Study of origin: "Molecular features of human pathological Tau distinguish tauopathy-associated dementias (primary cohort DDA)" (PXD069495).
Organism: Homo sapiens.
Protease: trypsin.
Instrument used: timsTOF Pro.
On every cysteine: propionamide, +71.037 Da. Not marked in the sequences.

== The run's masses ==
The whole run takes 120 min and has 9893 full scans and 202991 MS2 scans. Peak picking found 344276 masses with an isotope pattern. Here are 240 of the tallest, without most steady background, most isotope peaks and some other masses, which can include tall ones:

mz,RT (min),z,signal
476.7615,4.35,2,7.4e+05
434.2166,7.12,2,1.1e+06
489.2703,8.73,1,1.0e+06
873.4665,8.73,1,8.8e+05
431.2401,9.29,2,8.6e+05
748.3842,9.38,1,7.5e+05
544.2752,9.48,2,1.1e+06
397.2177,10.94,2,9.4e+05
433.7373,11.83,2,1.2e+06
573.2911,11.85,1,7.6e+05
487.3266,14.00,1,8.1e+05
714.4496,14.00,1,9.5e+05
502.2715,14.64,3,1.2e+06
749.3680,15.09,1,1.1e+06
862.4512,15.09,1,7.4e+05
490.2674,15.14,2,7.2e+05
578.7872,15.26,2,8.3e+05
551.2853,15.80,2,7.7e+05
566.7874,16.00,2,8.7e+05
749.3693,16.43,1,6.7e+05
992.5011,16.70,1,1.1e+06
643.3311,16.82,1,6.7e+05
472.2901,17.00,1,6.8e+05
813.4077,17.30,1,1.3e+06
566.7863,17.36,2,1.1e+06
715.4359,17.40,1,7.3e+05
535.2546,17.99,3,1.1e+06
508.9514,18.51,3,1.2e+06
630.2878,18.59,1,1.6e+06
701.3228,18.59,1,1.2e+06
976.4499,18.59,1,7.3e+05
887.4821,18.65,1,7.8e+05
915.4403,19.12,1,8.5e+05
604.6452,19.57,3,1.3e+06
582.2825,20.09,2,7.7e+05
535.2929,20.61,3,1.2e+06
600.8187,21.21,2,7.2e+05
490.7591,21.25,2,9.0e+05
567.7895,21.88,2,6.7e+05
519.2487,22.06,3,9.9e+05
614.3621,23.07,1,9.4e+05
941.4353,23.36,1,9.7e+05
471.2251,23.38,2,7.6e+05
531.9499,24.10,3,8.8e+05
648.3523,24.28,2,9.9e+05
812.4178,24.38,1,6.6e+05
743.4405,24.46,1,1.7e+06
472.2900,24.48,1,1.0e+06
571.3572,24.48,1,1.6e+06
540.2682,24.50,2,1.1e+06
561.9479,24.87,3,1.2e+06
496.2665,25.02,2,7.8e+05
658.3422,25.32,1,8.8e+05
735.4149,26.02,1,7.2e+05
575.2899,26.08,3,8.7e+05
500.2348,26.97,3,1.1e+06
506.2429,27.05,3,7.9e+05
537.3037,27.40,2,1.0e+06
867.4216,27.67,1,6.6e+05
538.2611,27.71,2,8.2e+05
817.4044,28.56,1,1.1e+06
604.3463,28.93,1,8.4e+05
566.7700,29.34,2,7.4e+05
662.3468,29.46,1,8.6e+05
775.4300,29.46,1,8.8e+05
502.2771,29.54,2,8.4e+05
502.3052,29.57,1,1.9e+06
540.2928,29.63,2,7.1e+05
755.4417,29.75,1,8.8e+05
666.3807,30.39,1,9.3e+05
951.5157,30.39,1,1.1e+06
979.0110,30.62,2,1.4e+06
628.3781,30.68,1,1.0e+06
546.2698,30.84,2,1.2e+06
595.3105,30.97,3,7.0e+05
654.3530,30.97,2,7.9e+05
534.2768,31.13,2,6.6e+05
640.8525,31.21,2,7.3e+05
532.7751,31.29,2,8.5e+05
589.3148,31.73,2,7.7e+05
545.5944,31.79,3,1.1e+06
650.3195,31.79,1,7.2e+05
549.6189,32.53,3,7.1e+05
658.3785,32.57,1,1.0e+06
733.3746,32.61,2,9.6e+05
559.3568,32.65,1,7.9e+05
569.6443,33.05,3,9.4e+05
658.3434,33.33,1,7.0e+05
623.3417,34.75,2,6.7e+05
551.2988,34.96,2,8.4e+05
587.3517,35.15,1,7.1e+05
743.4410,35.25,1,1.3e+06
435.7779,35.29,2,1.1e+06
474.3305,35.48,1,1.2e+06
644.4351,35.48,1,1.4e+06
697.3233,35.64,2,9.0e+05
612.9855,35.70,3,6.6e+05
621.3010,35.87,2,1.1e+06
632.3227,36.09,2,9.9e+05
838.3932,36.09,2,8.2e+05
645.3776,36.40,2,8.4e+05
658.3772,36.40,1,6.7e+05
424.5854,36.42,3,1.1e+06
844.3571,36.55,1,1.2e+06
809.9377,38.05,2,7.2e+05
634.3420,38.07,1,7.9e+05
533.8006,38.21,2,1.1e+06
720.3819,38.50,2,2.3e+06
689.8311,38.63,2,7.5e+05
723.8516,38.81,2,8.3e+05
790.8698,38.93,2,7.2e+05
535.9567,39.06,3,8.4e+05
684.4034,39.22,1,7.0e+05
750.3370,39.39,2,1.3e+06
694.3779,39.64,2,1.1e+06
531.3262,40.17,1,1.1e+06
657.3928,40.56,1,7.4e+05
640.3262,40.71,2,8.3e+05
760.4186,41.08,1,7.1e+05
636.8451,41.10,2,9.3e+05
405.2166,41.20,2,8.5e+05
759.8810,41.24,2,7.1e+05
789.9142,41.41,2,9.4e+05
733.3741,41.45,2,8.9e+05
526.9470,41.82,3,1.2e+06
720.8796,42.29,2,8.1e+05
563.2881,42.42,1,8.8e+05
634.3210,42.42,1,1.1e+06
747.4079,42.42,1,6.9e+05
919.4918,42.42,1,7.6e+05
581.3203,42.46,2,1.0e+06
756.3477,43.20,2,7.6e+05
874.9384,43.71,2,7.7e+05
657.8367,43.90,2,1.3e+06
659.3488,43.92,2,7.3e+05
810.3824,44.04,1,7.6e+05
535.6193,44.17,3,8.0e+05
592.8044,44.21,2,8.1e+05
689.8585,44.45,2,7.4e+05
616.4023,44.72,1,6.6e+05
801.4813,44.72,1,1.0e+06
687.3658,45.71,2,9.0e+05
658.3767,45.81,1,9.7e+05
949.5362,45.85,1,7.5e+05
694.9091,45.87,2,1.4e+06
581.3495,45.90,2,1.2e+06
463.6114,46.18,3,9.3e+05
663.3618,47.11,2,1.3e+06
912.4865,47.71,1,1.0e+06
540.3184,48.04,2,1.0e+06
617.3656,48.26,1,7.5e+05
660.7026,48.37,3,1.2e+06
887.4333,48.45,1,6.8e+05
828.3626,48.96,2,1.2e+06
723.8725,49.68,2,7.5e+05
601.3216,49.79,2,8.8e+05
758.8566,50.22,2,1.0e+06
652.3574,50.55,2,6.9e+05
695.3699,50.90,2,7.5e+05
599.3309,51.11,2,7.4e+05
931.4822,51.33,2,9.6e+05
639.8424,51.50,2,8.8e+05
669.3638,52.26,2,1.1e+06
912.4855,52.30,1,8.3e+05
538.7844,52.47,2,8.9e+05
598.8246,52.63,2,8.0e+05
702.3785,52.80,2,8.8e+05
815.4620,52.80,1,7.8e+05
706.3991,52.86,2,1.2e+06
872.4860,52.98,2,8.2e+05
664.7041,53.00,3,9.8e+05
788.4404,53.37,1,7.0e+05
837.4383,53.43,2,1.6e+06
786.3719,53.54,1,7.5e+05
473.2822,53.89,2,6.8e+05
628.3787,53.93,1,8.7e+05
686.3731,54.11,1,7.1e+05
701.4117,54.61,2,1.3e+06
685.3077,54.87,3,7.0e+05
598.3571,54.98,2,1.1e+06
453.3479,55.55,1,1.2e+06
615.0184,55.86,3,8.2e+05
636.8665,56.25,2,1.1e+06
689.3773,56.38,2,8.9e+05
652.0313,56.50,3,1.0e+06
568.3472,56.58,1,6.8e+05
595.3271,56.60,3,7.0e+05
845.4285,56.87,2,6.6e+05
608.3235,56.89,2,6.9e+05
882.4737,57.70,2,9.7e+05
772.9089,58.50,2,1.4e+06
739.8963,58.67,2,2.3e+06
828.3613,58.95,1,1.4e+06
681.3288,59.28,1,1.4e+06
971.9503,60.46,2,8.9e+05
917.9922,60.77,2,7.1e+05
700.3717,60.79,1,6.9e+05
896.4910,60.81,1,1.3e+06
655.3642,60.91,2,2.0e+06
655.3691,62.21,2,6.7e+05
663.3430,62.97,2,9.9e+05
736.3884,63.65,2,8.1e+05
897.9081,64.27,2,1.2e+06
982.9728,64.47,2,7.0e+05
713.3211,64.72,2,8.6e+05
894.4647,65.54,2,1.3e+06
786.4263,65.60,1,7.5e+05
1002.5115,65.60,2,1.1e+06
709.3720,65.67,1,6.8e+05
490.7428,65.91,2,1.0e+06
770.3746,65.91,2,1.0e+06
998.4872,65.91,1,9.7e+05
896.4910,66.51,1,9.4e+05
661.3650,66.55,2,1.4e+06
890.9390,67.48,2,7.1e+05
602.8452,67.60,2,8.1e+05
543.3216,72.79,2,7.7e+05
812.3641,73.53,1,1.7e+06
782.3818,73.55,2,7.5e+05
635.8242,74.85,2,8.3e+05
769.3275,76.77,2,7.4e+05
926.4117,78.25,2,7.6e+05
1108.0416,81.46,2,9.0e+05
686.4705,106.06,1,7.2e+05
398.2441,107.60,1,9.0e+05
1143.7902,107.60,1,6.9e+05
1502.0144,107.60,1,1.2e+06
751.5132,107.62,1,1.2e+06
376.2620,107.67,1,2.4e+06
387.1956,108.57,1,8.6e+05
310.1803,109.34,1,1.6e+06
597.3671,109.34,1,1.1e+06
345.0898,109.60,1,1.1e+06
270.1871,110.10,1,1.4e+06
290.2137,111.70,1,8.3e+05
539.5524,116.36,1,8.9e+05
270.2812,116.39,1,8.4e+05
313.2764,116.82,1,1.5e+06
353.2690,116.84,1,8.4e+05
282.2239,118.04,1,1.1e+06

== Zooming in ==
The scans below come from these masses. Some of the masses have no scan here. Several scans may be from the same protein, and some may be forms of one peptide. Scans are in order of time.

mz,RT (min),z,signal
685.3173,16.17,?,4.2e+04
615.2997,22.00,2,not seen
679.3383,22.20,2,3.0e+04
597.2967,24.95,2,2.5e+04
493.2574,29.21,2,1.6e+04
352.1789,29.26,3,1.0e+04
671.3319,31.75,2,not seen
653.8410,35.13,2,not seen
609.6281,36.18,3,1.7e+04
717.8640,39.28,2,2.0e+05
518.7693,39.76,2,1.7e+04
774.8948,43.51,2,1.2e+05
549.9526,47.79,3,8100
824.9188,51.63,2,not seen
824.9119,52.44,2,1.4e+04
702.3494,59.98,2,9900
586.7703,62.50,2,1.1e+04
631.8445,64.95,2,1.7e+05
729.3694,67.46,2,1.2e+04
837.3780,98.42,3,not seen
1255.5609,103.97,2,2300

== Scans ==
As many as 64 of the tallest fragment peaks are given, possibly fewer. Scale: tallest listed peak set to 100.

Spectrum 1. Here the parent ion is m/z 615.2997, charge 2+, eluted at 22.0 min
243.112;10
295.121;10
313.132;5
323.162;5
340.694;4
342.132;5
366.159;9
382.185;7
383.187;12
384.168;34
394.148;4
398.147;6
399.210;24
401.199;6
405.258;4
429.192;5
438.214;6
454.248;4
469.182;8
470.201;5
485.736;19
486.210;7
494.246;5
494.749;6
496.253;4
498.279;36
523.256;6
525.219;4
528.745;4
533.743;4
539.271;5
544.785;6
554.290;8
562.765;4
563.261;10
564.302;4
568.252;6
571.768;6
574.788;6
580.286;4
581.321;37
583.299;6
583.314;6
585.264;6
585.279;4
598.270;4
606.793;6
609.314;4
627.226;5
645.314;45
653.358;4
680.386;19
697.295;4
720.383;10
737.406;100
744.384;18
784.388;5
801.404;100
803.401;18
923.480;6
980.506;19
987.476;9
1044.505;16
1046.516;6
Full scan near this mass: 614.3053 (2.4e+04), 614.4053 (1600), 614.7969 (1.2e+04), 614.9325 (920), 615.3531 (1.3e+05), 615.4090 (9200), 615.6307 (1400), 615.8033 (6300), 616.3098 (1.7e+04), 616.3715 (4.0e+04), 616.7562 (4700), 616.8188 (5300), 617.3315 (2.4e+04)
Interpreted peaks:
y3+ 399.210
y4+ 498.279
y5+ 645.314
y5++ 323.162
y6+ 744.384
y7+ 801.404
y8+ 987.476
y8++ 494.246
y9+ 1044.505
b3+ 243.112
b4+ 429.192
b5+ 486.210
b6+ 585.279
y3-NH3+ 382.185
y5-CH4SO+ 581.321
y6-CH4SO+ 680.386
y7-CH4SO+ 737.406
y8-CH4SO+ 923.480
y8-NH3++ 485.736
y9-CH4SO+ 980.506
b5-NH3+ 469.182
b6-NH3+ 568.252
precursor-CH4SO++ 583.299
First choice: ANGWGVM(ox)VSHR [99%]
Source protein: Alpha-enolase (ENO1, P06733)

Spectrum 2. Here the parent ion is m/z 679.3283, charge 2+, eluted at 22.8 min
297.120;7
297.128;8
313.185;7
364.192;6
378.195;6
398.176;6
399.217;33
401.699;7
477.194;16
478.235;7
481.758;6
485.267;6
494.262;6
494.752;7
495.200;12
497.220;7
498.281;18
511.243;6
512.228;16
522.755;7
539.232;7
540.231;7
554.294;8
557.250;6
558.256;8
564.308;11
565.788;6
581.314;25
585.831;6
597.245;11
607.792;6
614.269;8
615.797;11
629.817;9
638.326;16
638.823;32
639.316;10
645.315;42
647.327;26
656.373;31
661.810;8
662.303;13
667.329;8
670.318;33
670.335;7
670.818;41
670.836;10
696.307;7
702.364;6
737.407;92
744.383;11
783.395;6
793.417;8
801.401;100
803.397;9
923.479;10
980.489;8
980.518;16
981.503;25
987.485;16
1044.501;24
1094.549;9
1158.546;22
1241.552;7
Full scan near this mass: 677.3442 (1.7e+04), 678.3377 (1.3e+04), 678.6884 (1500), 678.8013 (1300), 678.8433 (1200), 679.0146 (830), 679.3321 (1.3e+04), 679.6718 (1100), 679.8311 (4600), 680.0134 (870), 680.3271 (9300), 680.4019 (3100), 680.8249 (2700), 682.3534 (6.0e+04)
Relative to scan 1, this peptide measures about 128.06 Da heavier. Recurring here: that scan's y3+, y4+, y5+, y6+, y7+, y8+ and y9+. Moved by the same mass: that scan's b4+ to 557.250 (b5+ here), b5+ to 614.269 (b6+ here).
Interpreted peaks:
y3+ 399.217
y4+ 498.281
y5+ 645.315
y6+ 744.383
y7+ 801.401
y8+ 987.485
y9+ 1044.501
y9++ 522.755
y10+ 1158.546
b5+ 557.250
b6+ 614.269
y5-CH4SO+ 581.314
y7-CH4SO+ 737.407
y7-H2O+ 783.395
y8-CH4SO+ 923.479
y10-CH4SO+ 1094.549
b3-NH3+ 297.120
b5-H2O+ 539.232
b6-NH3+ 597.245
b7-NH3+ 696.307
precursor-CH4SO++ 647.327
precursor-H2O++ 670.318
precursor-NH3++ 670.818
First choice: QANGWGVM(ox)VSHR [99%]
Source protein: Alpha-enolase (ENO1, P06733)

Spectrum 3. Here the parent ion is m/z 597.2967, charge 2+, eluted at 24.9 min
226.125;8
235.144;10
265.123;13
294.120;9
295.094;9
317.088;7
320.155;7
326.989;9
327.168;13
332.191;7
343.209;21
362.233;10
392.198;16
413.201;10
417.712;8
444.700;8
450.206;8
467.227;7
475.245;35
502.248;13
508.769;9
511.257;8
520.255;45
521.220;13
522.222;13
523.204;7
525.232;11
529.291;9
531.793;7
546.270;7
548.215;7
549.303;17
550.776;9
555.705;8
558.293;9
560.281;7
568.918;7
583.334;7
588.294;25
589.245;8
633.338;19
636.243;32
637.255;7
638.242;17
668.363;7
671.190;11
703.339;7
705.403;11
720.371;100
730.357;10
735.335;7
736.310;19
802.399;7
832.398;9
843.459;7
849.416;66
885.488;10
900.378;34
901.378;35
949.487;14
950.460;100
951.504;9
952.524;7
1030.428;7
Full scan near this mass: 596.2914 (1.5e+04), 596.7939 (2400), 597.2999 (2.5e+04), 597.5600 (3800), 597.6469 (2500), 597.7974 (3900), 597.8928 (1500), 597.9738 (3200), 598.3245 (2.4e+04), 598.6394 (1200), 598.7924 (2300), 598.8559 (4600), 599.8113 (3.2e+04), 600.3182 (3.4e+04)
Interpreted peaks:
y3+ 392.198
y4+ 520.255
y5+ 633.338
y6+ 720.371
y7+ 849.416
y8+ 950.460
b8+ 802.399
y4-H2O+ 502.248
y6-NH3+ 703.339
y7-NH3+ 832.398
y8-NH3++ 467.227
b4-H2O+ 327.168
precursor-H2O++ 588.294
First choice: GSVTESIQACK [50%]; alternatively GSVTESLQACK [50%]
Mass alone cannot separate the I and L versions.
Source protein: Alpha-enolase (ENO1, P06733) (or a close relative)

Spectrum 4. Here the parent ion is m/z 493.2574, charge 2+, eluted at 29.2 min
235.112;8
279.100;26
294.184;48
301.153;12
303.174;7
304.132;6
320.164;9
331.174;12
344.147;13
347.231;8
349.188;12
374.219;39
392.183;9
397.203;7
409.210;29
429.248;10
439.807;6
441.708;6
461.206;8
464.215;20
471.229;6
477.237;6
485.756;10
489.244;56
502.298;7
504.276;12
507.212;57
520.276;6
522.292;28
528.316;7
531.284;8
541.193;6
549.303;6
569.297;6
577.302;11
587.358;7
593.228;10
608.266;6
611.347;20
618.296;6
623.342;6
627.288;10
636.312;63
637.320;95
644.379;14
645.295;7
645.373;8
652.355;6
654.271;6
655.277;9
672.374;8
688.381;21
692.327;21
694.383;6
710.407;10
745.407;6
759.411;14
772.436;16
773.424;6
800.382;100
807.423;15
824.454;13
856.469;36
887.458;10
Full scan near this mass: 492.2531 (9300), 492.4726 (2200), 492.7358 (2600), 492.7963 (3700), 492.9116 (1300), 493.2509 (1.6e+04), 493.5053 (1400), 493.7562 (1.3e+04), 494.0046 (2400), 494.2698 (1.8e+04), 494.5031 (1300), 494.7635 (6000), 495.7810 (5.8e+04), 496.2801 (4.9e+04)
Interpreted peaks:
y2+ 294.184
y3+ 409.210
y4+ 522.292
y5+ 637.320
y6+ 800.382
b3+ 349.188
b4+ 464.215
b5+ 577.302
b6+ 692.327
y3-NH3+ 392.183
b3-H2O+ 331.174
a5+ 549.303
internal DLD 344.147
internal YDLD 507.212
internal KYDL 520.276
First choice: GKYDLDFK [99%]
Source protein: Alpha-enolase (ENO1, P06733) (or a close relative)

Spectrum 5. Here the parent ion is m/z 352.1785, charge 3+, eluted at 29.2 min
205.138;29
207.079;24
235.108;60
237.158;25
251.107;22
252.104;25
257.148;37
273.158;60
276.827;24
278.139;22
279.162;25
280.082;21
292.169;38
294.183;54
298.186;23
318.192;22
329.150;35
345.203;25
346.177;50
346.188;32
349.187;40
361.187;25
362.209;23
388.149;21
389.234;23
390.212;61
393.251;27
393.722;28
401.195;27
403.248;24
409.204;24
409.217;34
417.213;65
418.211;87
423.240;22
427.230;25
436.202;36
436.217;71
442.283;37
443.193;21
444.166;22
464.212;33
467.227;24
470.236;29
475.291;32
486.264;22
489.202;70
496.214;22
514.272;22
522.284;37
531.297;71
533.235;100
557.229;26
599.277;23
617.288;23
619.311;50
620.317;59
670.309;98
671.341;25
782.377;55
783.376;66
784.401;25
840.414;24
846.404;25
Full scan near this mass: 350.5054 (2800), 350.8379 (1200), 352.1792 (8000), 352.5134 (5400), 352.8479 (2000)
Interpreted peaks: nothing assigned
First choice: none found

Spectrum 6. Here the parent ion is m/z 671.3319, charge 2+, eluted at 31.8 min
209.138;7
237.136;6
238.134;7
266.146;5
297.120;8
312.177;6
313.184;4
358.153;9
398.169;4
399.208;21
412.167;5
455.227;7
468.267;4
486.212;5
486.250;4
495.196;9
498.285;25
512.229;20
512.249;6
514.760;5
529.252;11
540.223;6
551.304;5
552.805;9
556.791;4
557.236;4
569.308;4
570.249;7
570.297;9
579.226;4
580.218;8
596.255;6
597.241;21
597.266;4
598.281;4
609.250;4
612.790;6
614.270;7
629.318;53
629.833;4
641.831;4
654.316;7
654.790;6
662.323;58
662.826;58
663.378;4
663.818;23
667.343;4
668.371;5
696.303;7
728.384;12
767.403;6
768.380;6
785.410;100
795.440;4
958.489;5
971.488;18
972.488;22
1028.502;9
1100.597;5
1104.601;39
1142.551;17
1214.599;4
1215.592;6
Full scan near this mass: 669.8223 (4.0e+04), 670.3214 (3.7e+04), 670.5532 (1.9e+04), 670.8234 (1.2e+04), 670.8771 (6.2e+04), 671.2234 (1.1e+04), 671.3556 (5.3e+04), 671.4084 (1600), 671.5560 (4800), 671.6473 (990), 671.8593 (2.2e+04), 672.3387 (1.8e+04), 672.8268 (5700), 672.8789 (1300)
Compared with scan 2, the neutral mass is about 15.99 Da lighter. Recurring here: that scan's b6+, y3+ and y4+. Moved by the same mass: scan 2's y5+ to 629.318, y6+ to 728.384, y7+ to 785.410, y8+ to 971.488, y9+ to 1028.502.
Interpreted peaks:
y2+ 312.177
y3+ 399.208
y4+ 498.285
y5+ 629.318
y6+ 728.384
y7+ 785.410
y8+ 971.488
y8++ 486.250
y9+ 1028.502
y9++ 514.760
y10+ 1142.551
b5+ 557.236
b6+ 614.270
y7-H2O+ 767.403
y7-NH3+ 768.380
b3-NH3+ 297.120
b5-NH3+ 540.223
b6-H2O+ 596.255
b6-NH3+ 597.241
b7-NH3+ 696.303
a5+ 529.252
precursor-H2O++ 662.323
precursor-NH3++ 662.826
internal NGW 358.153
y8+ M+1 972.488
First choice: QANGWGVMVSHR [99%]
Source protein: Alpha-enolase (ENO1, P06733)

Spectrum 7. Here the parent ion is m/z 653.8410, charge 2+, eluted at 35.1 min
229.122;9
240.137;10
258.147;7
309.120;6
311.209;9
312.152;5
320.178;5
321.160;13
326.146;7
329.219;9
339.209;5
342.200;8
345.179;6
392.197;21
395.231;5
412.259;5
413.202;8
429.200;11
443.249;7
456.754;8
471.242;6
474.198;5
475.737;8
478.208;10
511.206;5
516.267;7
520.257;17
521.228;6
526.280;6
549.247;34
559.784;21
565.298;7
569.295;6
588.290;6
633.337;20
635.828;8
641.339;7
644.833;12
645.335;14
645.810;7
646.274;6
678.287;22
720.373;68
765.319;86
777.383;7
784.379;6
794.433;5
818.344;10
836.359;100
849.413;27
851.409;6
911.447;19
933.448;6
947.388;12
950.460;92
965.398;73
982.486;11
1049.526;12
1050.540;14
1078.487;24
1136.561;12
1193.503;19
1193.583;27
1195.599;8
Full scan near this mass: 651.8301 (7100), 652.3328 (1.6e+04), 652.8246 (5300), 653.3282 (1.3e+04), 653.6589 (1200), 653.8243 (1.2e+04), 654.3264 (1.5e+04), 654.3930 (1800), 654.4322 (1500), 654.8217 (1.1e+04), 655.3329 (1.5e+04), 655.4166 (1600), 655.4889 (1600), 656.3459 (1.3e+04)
Interpreted peaks:
y2+ 321.160
y3+ 392.197
y4+ 520.257
y5+ 633.337
y6+ 720.373
y7+ 849.413
y8+ 950.460
y8++ 475.737
y9+ 1049.526
y10+ 1136.561
y11+ 1193.583
b3+ 258.147
y8-NH3+ 933.448
y9-H2O++ 516.267
y10-H2O++ 559.784
y11-H2O++ 588.290
b3-H2O+ 240.137
b4-H2O+ 339.209
b6-H2O+ 569.295
precursor-H2O++ 644.833
internal GSVT 345.179
precursor-H2O++ M+1 645.335
First choice: IGSVTESIQACK [50%]; alternatively IGSVTESLQACK [50%]
Mass alone cannot separate the I and L versions.
Source protein: Alpha-enolase (ENO1, P06733) (or a close relative)

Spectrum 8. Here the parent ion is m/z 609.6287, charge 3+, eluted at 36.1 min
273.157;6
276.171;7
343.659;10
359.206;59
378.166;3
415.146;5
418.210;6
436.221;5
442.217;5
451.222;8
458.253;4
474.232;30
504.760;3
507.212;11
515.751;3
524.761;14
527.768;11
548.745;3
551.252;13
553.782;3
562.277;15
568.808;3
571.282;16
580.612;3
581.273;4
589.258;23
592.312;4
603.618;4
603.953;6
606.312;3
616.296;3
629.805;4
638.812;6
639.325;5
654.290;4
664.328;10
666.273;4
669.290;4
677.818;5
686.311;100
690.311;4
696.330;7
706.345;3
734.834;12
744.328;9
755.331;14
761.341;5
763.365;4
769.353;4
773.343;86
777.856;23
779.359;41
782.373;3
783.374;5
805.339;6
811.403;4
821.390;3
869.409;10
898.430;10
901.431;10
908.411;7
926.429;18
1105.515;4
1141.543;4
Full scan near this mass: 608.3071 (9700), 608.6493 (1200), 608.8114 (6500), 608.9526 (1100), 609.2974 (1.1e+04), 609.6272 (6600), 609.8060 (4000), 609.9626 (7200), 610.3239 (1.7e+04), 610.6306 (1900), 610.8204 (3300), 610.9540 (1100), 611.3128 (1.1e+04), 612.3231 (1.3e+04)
Interpreted peaks:
y3+ 359.206
y4+ 474.232
y5+ 589.258
y6+ 686.311
y6++ 343.659
y7+ 773.343
y8+ 901.431
y8++ 451.222
y9++ 524.761
y11++ 638.812
y12++ 696.330
y13++ 777.856
y15+++ 580.612
b3+ 273.157
b4+ 436.221
b5+ 551.252
b6+ 664.328
b7+ 779.359
b8+ 926.429
b9++ 527.768
b10+ 1141.543
b10++ 571.282
b13++ 734.834
b14++ 783.374
y6-NH3+ 669.290
y7-H2O+ 755.331
y7-H2O++ 378.166
y8-H2O++ 442.217
y9-H2O++ 515.751
y11-H2O++ 629.805
y13-NH3++ 769.353
b4-H2O+ 418.210
b7-H2O+ 761.341
b8-H2O+ 908.411
b10-H2O++ 562.277
a8+ 898.430
precursor-H2O+++ 603.618
precursor-NH3+++ 603.953
internal FK 276.171
internal SPDD 415.146
internal YDLD 507.212
First choice: SGKYDLDFKSPDDPSR [99%]
Source protein: Alpha-enolase (ENO1, P06733)

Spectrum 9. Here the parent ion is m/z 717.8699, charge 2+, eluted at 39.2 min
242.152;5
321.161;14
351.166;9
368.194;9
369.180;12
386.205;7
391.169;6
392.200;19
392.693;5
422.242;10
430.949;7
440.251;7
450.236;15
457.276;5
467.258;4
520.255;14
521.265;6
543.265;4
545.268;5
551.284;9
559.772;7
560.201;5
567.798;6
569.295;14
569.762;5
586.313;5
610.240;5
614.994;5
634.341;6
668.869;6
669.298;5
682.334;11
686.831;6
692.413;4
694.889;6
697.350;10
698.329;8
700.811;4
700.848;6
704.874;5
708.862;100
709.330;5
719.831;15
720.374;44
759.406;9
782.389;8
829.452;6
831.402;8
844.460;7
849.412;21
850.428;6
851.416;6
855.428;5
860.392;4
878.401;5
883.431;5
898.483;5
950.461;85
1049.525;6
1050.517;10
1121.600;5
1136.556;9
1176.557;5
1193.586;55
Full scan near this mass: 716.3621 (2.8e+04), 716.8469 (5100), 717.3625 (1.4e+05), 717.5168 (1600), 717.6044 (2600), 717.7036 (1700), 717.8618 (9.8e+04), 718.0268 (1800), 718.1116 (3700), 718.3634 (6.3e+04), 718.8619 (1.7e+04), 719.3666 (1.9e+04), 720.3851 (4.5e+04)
Interpreted peaks:
y2+ 321.161
y3+ 392.200
y4+ 520.255
y6+ 720.374
y7+ 849.412
y8+ 950.461
y9+ 1049.525
y10+ 1136.556
y11+ 1193.586
b2+ 242.152
b4+ 386.205
b6+ 586.313
y7-H2O+ 831.402
y10-H2O++ 559.772
y11-NH3+ 1176.557
b4-H2O+ 368.194
b4-NH3+ 369.180
b5-H2O+ 467.258
b6-NH3+ 569.295
b7-H2O+ 697.350
b7-NH3+ 698.329
precursor-H2O++ 708.862
First choice: QIGSVTESIQACK [50%]; alternatively QIGSVTESLQACK [50%]
Mass alone cannot separate the I and L versions.
Source protein: Alpha-enolase (ENO1, P06733) (or a close relative)

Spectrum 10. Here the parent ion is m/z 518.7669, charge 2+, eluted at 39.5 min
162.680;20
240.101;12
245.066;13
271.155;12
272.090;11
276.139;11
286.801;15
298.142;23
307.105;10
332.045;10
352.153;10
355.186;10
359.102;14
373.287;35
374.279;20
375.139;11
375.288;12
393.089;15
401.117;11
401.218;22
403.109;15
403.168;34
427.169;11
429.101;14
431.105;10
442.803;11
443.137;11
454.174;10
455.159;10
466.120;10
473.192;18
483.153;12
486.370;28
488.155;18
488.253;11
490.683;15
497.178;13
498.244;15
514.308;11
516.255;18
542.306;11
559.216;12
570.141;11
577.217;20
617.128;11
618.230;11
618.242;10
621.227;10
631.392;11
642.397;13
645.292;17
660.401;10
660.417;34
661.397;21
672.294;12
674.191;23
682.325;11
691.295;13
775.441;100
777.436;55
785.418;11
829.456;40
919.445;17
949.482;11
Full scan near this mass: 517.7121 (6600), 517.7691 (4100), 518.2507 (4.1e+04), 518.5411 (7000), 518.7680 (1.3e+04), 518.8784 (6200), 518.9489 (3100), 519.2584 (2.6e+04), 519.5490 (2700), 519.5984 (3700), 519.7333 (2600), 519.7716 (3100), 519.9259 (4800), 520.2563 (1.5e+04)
Interpreted peaks:
y3+ 373.287
y4+ 486.370
y5+ 660.417
y6+ 775.441
y7+ 949.482
b3-H2O+ 359.102
internal N(deam)CL 403.168
internal CLLL 514.308
internal N(deam)CLL 516.255
internal CN(deam)CL 577.217
First choice: SCN(deam)CLLLK [99%]
Source protein: Alpha-enolase (ENO1, P06733)

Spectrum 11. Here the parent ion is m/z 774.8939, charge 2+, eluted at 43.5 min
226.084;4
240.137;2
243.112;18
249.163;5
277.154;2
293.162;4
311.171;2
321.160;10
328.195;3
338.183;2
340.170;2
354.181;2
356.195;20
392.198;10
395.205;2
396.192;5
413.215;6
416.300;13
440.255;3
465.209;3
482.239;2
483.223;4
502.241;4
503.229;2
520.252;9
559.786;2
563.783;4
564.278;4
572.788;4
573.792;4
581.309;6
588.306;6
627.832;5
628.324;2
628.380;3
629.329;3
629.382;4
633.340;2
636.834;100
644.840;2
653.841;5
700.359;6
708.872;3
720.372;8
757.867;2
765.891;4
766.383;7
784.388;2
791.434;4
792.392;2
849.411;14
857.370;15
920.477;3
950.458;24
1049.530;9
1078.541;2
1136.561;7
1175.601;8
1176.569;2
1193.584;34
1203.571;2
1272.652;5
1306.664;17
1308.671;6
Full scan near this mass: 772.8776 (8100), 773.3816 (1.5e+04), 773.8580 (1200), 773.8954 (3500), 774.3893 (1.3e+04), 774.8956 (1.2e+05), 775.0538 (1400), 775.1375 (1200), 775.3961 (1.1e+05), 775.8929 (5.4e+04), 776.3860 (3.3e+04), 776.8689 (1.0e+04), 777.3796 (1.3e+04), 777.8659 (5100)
Interpreted peaks:
y2+ 321.160
y3+ 392.198
y4+ 520.252
y5+ 633.340
y6+ 720.372
y7+ 849.411
y8+ 950.458
y9+ 1049.530
y10+ 1136.561
y11+ 1193.584
y12+ 1306.664
y12++ 653.841
b2+ 243.112
b3+ 356.195
b4+ 413.215
b7+ 700.359
y4-H2O+ 502.241
y4-NH3+ 503.229
y10-H2O++ 559.786
y11-NH3+ 1176.569
y12-H2O++ 644.840
y13-H2O++ 708.872
b2-NH3+ 226.084
b3-H2O+ 338.183
b4-H2O+ 395.205
b4-NH3+ 396.192
b5-H2O+ 482.239
b5-NH3+ 483.223
b6-H2O+ 581.309
a3+ 328.195
precursor-H2O++ 765.891
precursor-NH3++ 766.383
First choice: NQIGSVTESIQACK [50%]; alternatively NQIGSVTESLQACK [50%]
Mass alone cannot separate the I and L versions.
Source protein: Alpha-enolase (ENO1, P06733) (or a close relative)

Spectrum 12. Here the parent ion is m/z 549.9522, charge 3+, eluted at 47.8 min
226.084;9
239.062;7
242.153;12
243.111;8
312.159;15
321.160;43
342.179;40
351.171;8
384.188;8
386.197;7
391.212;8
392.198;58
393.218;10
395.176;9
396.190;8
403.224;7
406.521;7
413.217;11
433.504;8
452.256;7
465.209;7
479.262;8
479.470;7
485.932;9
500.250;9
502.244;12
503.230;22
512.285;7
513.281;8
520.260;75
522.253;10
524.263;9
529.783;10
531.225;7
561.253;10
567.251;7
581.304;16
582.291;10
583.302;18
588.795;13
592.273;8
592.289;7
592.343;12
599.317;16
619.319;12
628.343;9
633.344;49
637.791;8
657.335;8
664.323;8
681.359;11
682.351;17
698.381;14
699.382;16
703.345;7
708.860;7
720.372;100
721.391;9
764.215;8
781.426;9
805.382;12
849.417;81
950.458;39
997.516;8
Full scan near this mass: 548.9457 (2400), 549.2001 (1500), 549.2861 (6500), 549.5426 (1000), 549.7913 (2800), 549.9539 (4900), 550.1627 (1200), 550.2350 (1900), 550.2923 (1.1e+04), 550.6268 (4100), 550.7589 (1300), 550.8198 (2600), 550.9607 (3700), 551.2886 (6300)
Interpreted peaks:
y2+ 321.160
y3+ 392.198
y4+ 520.260
y5+ 633.344
y6+ 720.372
y7+ 849.417
y8+ 950.458
b3+ 342.179
b5+ 512.285
b6+ 599.317
b7+ 698.381
y4-H2O+ 502.244
y4-NH3+ 503.230
y6-NH3+ 703.345
y13-H2O++ 708.860
b6-H2O+ 581.304
b6-NH3+ 582.291
b7-NH3+ 681.359
b8-H2O+ 781.426
internal QI 242.153
internal NQ 243.111
internal NQIG 413.217
First choice: VNQIGSVTESLQACK [80%]; alternatively VNQIGSVTESIQACK [20%]
Mass alone cannot separate the I and L versions.
Source protein: Alpha-enolase (ENO1, P06733) (or a close relative)

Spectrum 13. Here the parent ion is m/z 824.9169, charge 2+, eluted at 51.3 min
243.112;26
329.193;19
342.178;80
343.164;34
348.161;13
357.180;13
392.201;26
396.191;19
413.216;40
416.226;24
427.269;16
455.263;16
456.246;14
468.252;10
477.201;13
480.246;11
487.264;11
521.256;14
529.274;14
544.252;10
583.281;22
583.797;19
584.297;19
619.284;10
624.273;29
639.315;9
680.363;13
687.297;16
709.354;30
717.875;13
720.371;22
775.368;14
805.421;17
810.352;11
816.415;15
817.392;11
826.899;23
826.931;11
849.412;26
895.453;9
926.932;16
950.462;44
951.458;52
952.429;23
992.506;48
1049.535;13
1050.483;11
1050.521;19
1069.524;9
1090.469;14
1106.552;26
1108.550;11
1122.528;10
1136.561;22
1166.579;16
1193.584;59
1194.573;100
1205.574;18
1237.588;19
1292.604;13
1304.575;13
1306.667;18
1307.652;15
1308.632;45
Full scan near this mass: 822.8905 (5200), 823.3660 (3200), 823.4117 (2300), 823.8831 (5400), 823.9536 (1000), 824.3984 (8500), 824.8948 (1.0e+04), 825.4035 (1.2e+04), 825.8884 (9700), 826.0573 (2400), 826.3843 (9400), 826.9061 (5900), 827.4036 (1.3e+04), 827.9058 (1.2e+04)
Interpreted peaks:
y3+ 392.201
y6+ 720.371
y7+ 849.412
y8+ 950.462
y9+ 1049.535
y10+ 1136.561
y11+ 1193.584
y12+ 1306.667
y13++ 717.875
b3+ 343.164
b4+ 456.246
y13-NH3++ 709.354
b6-NH3+ 583.281
internal N(deam)QI 357.180
y8+ M+1 951.458
First choice: VN(deam)QIGSVTESIQACK [40%]; alternatively VN(deam)QIGSVTESLQACK [40%]; alternatively VNQIGSVTESIQACK as its M+1 isotope [15%]
Source protein: Alpha-enolase (ENO1, P06733) (or a close relative)

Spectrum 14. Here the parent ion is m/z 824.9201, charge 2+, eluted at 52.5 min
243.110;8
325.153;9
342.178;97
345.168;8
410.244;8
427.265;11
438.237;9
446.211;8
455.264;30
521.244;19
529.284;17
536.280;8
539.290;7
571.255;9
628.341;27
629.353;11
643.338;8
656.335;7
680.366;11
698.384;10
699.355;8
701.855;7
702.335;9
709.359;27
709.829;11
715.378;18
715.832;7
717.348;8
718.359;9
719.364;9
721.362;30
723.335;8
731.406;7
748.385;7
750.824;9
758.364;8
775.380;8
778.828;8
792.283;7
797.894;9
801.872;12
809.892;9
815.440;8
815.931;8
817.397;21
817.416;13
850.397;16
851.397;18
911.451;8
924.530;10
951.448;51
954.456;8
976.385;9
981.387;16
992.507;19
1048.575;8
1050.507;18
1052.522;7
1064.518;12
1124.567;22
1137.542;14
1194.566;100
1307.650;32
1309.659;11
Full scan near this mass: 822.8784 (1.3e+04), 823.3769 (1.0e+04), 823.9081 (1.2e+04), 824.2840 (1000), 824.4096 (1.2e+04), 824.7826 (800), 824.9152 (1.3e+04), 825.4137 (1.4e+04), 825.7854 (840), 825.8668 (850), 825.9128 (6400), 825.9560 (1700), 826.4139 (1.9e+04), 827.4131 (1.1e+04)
Interpreted peaks:
y4+ 521.244
y6+ 721.362
y7+ 850.397
y8+ 951.448
y9+ 1050.507
y10+ 1137.542
y11+ 1194.566
y12+ 1307.650
y13++ 718.359
y14++ 775.380
b3+ 342.178
b4+ 455.264
b7+ 698.384
y13-H2O++ 709.359
b3-NH3+ 325.153
b4-NH3+ 438.237
b7-H2O+ 680.366
b9-NH3+ 911.451
a4+ 427.265
internal NQ 243.110
First choice: VNQIGSVTESIQ(deam)ACK [50%]; alternatively VNQIGSVTESLQ(deam)ACK [50%]
Mass alone cannot separate the I and L versions.
Source protein: Alpha-enolase (ENO1, P06733) (or a close relative)

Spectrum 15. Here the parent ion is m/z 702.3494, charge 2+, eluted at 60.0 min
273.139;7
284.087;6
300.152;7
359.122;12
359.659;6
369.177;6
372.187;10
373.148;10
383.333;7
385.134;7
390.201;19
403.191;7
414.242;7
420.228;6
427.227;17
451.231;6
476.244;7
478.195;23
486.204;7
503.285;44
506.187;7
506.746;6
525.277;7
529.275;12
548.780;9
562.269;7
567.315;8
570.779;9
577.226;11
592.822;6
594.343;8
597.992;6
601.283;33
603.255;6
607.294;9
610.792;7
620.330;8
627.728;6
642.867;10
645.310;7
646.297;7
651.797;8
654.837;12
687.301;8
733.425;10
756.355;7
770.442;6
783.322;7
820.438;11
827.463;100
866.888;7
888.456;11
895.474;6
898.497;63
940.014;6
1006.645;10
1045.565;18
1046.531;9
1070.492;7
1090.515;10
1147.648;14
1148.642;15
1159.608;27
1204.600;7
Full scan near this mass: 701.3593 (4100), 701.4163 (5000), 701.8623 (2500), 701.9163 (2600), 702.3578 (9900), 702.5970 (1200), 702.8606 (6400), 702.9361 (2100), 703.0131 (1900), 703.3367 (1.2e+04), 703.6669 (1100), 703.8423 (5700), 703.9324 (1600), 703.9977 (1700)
Interpreted peaks:
y3+ 390.201
y4+ 503.285
y7+ 827.463
y7++ 414.242
y8+ 898.497
y9+ 1045.565
y11+ 1159.608
b4+ 359.122
b5+ 506.187
b6+ 577.226
y3-H2O+ 372.187
b3-H2O+ 284.087
a5+ 478.195
internal PNILE 567.315
First choice: DEGGFAPNILENK [99%]
Source protein: Alpha-enolase (ENO1, P06733)

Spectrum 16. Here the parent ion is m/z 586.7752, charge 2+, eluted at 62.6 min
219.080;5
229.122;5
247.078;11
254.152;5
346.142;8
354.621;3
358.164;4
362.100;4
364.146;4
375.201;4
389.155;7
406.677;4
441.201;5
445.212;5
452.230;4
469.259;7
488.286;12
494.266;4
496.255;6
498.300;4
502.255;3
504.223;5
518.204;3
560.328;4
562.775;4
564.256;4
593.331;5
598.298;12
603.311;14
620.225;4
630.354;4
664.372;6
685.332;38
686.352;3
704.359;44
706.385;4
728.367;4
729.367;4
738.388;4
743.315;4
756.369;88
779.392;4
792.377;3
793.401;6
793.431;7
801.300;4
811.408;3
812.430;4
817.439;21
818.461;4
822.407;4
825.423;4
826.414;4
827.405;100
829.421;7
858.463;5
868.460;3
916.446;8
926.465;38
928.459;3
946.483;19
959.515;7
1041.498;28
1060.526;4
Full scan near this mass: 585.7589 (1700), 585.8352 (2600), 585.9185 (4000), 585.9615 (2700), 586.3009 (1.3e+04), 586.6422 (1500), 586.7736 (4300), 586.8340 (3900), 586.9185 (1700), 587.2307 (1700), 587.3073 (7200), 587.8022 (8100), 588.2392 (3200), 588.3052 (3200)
Interpreted peaks:
y3+ 469.259
y4+ 598.298
y5+ 685.332
y6+ 756.369
y7+ 827.405
y8+ 926.465
y9+ 1041.498
b2+ 247.078
b3+ 346.142
y3-NH3+ 452.230
a2+ 219.080
First choice: MDVAASEFFR [99%]
Source protein: Alpha-enolase (ENO1, P06733)

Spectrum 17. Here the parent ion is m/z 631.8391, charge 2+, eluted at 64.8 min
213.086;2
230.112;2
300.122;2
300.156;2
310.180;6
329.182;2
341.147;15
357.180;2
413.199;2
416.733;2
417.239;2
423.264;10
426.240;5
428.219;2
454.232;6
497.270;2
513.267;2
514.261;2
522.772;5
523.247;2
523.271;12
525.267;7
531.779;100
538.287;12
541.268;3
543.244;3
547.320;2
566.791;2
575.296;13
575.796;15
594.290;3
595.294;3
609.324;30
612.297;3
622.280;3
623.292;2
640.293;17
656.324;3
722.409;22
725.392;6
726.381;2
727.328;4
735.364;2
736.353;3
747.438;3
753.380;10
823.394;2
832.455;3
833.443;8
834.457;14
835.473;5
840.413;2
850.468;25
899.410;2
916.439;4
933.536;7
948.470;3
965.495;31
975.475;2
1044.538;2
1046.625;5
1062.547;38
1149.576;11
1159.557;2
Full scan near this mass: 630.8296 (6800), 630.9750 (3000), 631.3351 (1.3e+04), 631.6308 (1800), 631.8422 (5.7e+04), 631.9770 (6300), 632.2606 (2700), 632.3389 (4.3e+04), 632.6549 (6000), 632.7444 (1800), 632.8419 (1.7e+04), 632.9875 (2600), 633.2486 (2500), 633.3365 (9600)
Interpreted peaks:
y2+ 310.180
y3+ 423.264
y4+ 538.287
y5+ 609.324
y6+ 722.409
y7+ 850.468
y8+ 965.495
y9+ 1062.547
y9++ 531.779
y10+ 1149.576
y10++ 575.296
b4+ 413.199
b5+ 541.268
b7+ 725.392
b8+ 840.413
y7-H2O+ 832.455
y7-NH3+ 833.443
y7-H2O++ 416.733
y8-NH3+ 948.470
y9-H2O+ 1044.538
y9-H2O++ 522.772
y9-NH3++ 523.271
b5-H2O+ 523.247
b8-NH3+ 823.394
a5+ 513.267
internal PD 213.086
internal SPD 300.122
internal LAD 300.156
internal PDQ 341.147
internal DQL 357.180
internal PDQL 454.232
internal PDQLA 525.267
internal PDQLAD 640.293
y7-H2O++ M+1 417.239
y10++ M+1 575.796
First choice: ISPDQLADLYK [99%]
Source protein: Alpha-enolase (ENO1, P06733)

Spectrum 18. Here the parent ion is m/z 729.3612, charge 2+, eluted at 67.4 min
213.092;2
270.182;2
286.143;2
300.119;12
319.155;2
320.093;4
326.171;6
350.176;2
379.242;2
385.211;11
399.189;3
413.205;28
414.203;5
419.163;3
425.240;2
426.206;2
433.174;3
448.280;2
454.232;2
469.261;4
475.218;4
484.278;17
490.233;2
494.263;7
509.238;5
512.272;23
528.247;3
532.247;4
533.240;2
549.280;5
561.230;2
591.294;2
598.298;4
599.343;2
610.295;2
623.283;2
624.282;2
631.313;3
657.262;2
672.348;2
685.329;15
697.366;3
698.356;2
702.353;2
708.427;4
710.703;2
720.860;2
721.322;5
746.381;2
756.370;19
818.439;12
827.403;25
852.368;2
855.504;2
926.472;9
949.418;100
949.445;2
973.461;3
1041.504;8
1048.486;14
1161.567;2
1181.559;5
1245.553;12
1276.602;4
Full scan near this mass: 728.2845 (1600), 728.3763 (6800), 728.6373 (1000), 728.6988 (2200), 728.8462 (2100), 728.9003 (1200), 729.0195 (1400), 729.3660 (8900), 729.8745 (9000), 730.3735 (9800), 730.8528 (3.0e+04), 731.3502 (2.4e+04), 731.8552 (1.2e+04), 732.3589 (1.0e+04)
Compared with scan 16, the neutral mass is about 285.17 Da heavier. Shared peaks include scan 16's y3+, y4+, y5+, y6+, y7+, y8+ and y9+. Shifted by that mass: scan 16's b2+ to 532.247 (b5+ here), b3+ to 631.313 (b6+ here).
Interpreted peaks:
y3+ 469.261
y4+ 598.298
y5+ 685.329
y6+ 756.370
y7+ 827.403
y7++ 414.203
y8+ 926.472
y9+ 1041.504
y11+ 1245.553
y11++ 623.283
b3+ 270.182
b5+ 532.247
b6+ 631.313
b7+ 702.353
y11-CH4SO+ 1181.559
internal GM(ox)D 320.093
internal GM(ox)DV 419.163
internal IGM(ox)D 433.174
First choice: VIGM(ox)DVAASEFFR [99%]
Source protein: Alpha-enolase (ENO1, P06733)

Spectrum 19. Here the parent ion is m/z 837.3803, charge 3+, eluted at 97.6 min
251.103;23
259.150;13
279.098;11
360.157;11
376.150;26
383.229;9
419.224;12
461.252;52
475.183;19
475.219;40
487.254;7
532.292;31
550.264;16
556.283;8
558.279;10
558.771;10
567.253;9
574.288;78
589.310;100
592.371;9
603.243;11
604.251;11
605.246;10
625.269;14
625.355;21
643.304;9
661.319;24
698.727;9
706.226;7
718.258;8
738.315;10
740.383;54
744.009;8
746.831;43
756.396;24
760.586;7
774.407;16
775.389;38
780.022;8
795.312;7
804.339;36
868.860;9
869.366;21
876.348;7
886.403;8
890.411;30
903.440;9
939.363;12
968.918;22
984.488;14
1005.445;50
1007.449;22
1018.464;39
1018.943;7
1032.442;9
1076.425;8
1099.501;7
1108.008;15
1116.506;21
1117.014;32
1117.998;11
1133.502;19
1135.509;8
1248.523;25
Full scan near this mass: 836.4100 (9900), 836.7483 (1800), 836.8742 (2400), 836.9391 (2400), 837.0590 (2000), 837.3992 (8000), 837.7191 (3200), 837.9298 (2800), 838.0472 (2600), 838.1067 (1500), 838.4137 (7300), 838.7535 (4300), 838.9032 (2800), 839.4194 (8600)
Interpreted peaks:
y3+ 461.252
y4+ 532.292
y5+ 589.310
y6+ 775.389
y7+ 890.411
y8+ 1005.445
y9+ 1133.502
y9++ 567.253
y10+ 1248.523
y12++ 746.831
y13++ 804.339
y14++ 868.860
y16++ 968.918
y19++ 1116.506
b2+ 279.098
b3+ 376.150
b4+ 475.219
b5+ 574.288
b6+ 661.319
b7+ 774.407
b8+ 903.440
b9+ 1018.464
y12-NH3++ 738.315
y19-NH3++ 1108.008
b5-H2O+ 556.283
b6-H2O+ 643.304
b7-H2O+ 756.396
a2+ 251.103
internal DPF 360.157
internal PVVS 383.229
internal DPFD 475.183
internal PFDQD 603.243
internal PVVSIE 625.355
y19++ M+1 1117.014
First choice: DYPVVSIEDPFDQDDWGAWQK [99%]
Source protein: Alpha-enolase (ENO1, P06733)

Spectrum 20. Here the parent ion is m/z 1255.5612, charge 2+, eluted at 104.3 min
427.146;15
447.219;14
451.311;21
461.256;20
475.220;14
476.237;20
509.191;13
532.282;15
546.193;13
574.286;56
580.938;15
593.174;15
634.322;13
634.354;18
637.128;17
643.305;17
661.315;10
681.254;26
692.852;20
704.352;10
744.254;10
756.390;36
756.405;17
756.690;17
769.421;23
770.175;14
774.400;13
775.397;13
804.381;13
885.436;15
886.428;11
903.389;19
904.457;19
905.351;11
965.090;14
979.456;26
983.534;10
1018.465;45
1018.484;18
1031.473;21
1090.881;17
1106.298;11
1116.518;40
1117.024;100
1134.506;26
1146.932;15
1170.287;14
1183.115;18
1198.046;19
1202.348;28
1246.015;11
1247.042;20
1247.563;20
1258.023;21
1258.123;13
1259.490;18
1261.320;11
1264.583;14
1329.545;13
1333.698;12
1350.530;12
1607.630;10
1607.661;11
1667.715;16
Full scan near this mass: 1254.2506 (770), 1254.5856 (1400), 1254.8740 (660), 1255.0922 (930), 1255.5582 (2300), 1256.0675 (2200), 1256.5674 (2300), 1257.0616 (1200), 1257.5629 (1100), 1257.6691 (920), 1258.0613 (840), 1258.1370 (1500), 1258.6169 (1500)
The same neutral mass as scan 19, at another charge, but 7 min later. Recurring here: that scan's b5+, b6+, b7+, b9+, y3+, y4+, y6+ and y19++.
Interpreted peaks:
y3+ 461.256
y4+ 532.282
y6+ 775.397
y13+ 1607.661
y19++ 1116.518
y20++ 1198.046
b4+ 475.220
b5+ 574.286
b6+ 661.315
b7+ 774.400
b9+ 1018.465
b6-H2O+ 643.305
b7-H2O+ 756.390
b8-H2O+ 885.436
precursor-NH3++ 1247.042
y19++ M+1 1117.024
First choice: DYPVVSIEDPFDQDDWGAWQK [99%]
Source protein: Alpha-enolase (ENO1, P06733)

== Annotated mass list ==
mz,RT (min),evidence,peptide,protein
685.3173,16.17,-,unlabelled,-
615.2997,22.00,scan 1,ANGWGVM(ox)VSHR,ENO1
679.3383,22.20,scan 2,QANGWGVM(ox)VSHR,ENO1
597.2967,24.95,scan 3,GSVTESIQACK (I or L uncertain),ENO1 (or a close relative)
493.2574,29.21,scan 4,GKYDLDFK,ENO1 (or a close relative)
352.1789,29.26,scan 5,unlabelled,-
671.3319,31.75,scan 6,QANGWGVMVSHR,ENO1
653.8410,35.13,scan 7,IGSVTESIQACK (I or L uncertain),ENO1 (or a close relative)
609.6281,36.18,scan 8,SGKYDLDFKSPDDPSR,ENO1
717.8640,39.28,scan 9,QIGSVTESIQACK (I or L uncertain),ENO1 (or a close relative)
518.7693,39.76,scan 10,SCN(deam)CLLLK,ENO1
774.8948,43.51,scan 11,NQIGSVTESIQACK (I or L uncertain),ENO1 (or a close relative)
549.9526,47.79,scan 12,VNQIGSVTESLQACK (I or L uncertain),ENO1 (or a close relative)
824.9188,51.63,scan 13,VN(deam)QIGSVTESIQACK (I or L uncertain),ENO1 (or a close relative)
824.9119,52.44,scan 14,VNQIGSVTESIQ(deam)ACK (I or L uncertain),ENO1 (or a close relative)
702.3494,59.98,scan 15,DEGGFAPNILENK,ENO1
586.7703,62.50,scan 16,MDVAASEFFR,ENO1
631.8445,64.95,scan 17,ISPDQLADLYK,ENO1
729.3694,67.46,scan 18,VIGM(ox)DVAASEFFR,ENO1
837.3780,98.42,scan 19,DYPVVSIEDPFDQDDWGAWQK,ENO1
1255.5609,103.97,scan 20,DYPVVSIEDPFDQDDWGAWQK,ENO1

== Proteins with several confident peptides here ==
- Scans 1, 2, 3, 4, 6, 7, 8, 9, 10, 11, 12, 13, 14, 15, 16, 17, 18, 19 and 20: 16 peptides of Alpha-enolase (ENO1, P06733). These scans cover residues 209-221, 241-269, 271-281, 286-306, 336-358 and 361-372 of its 434 residues. 7 of the peptides could also come from a close relative.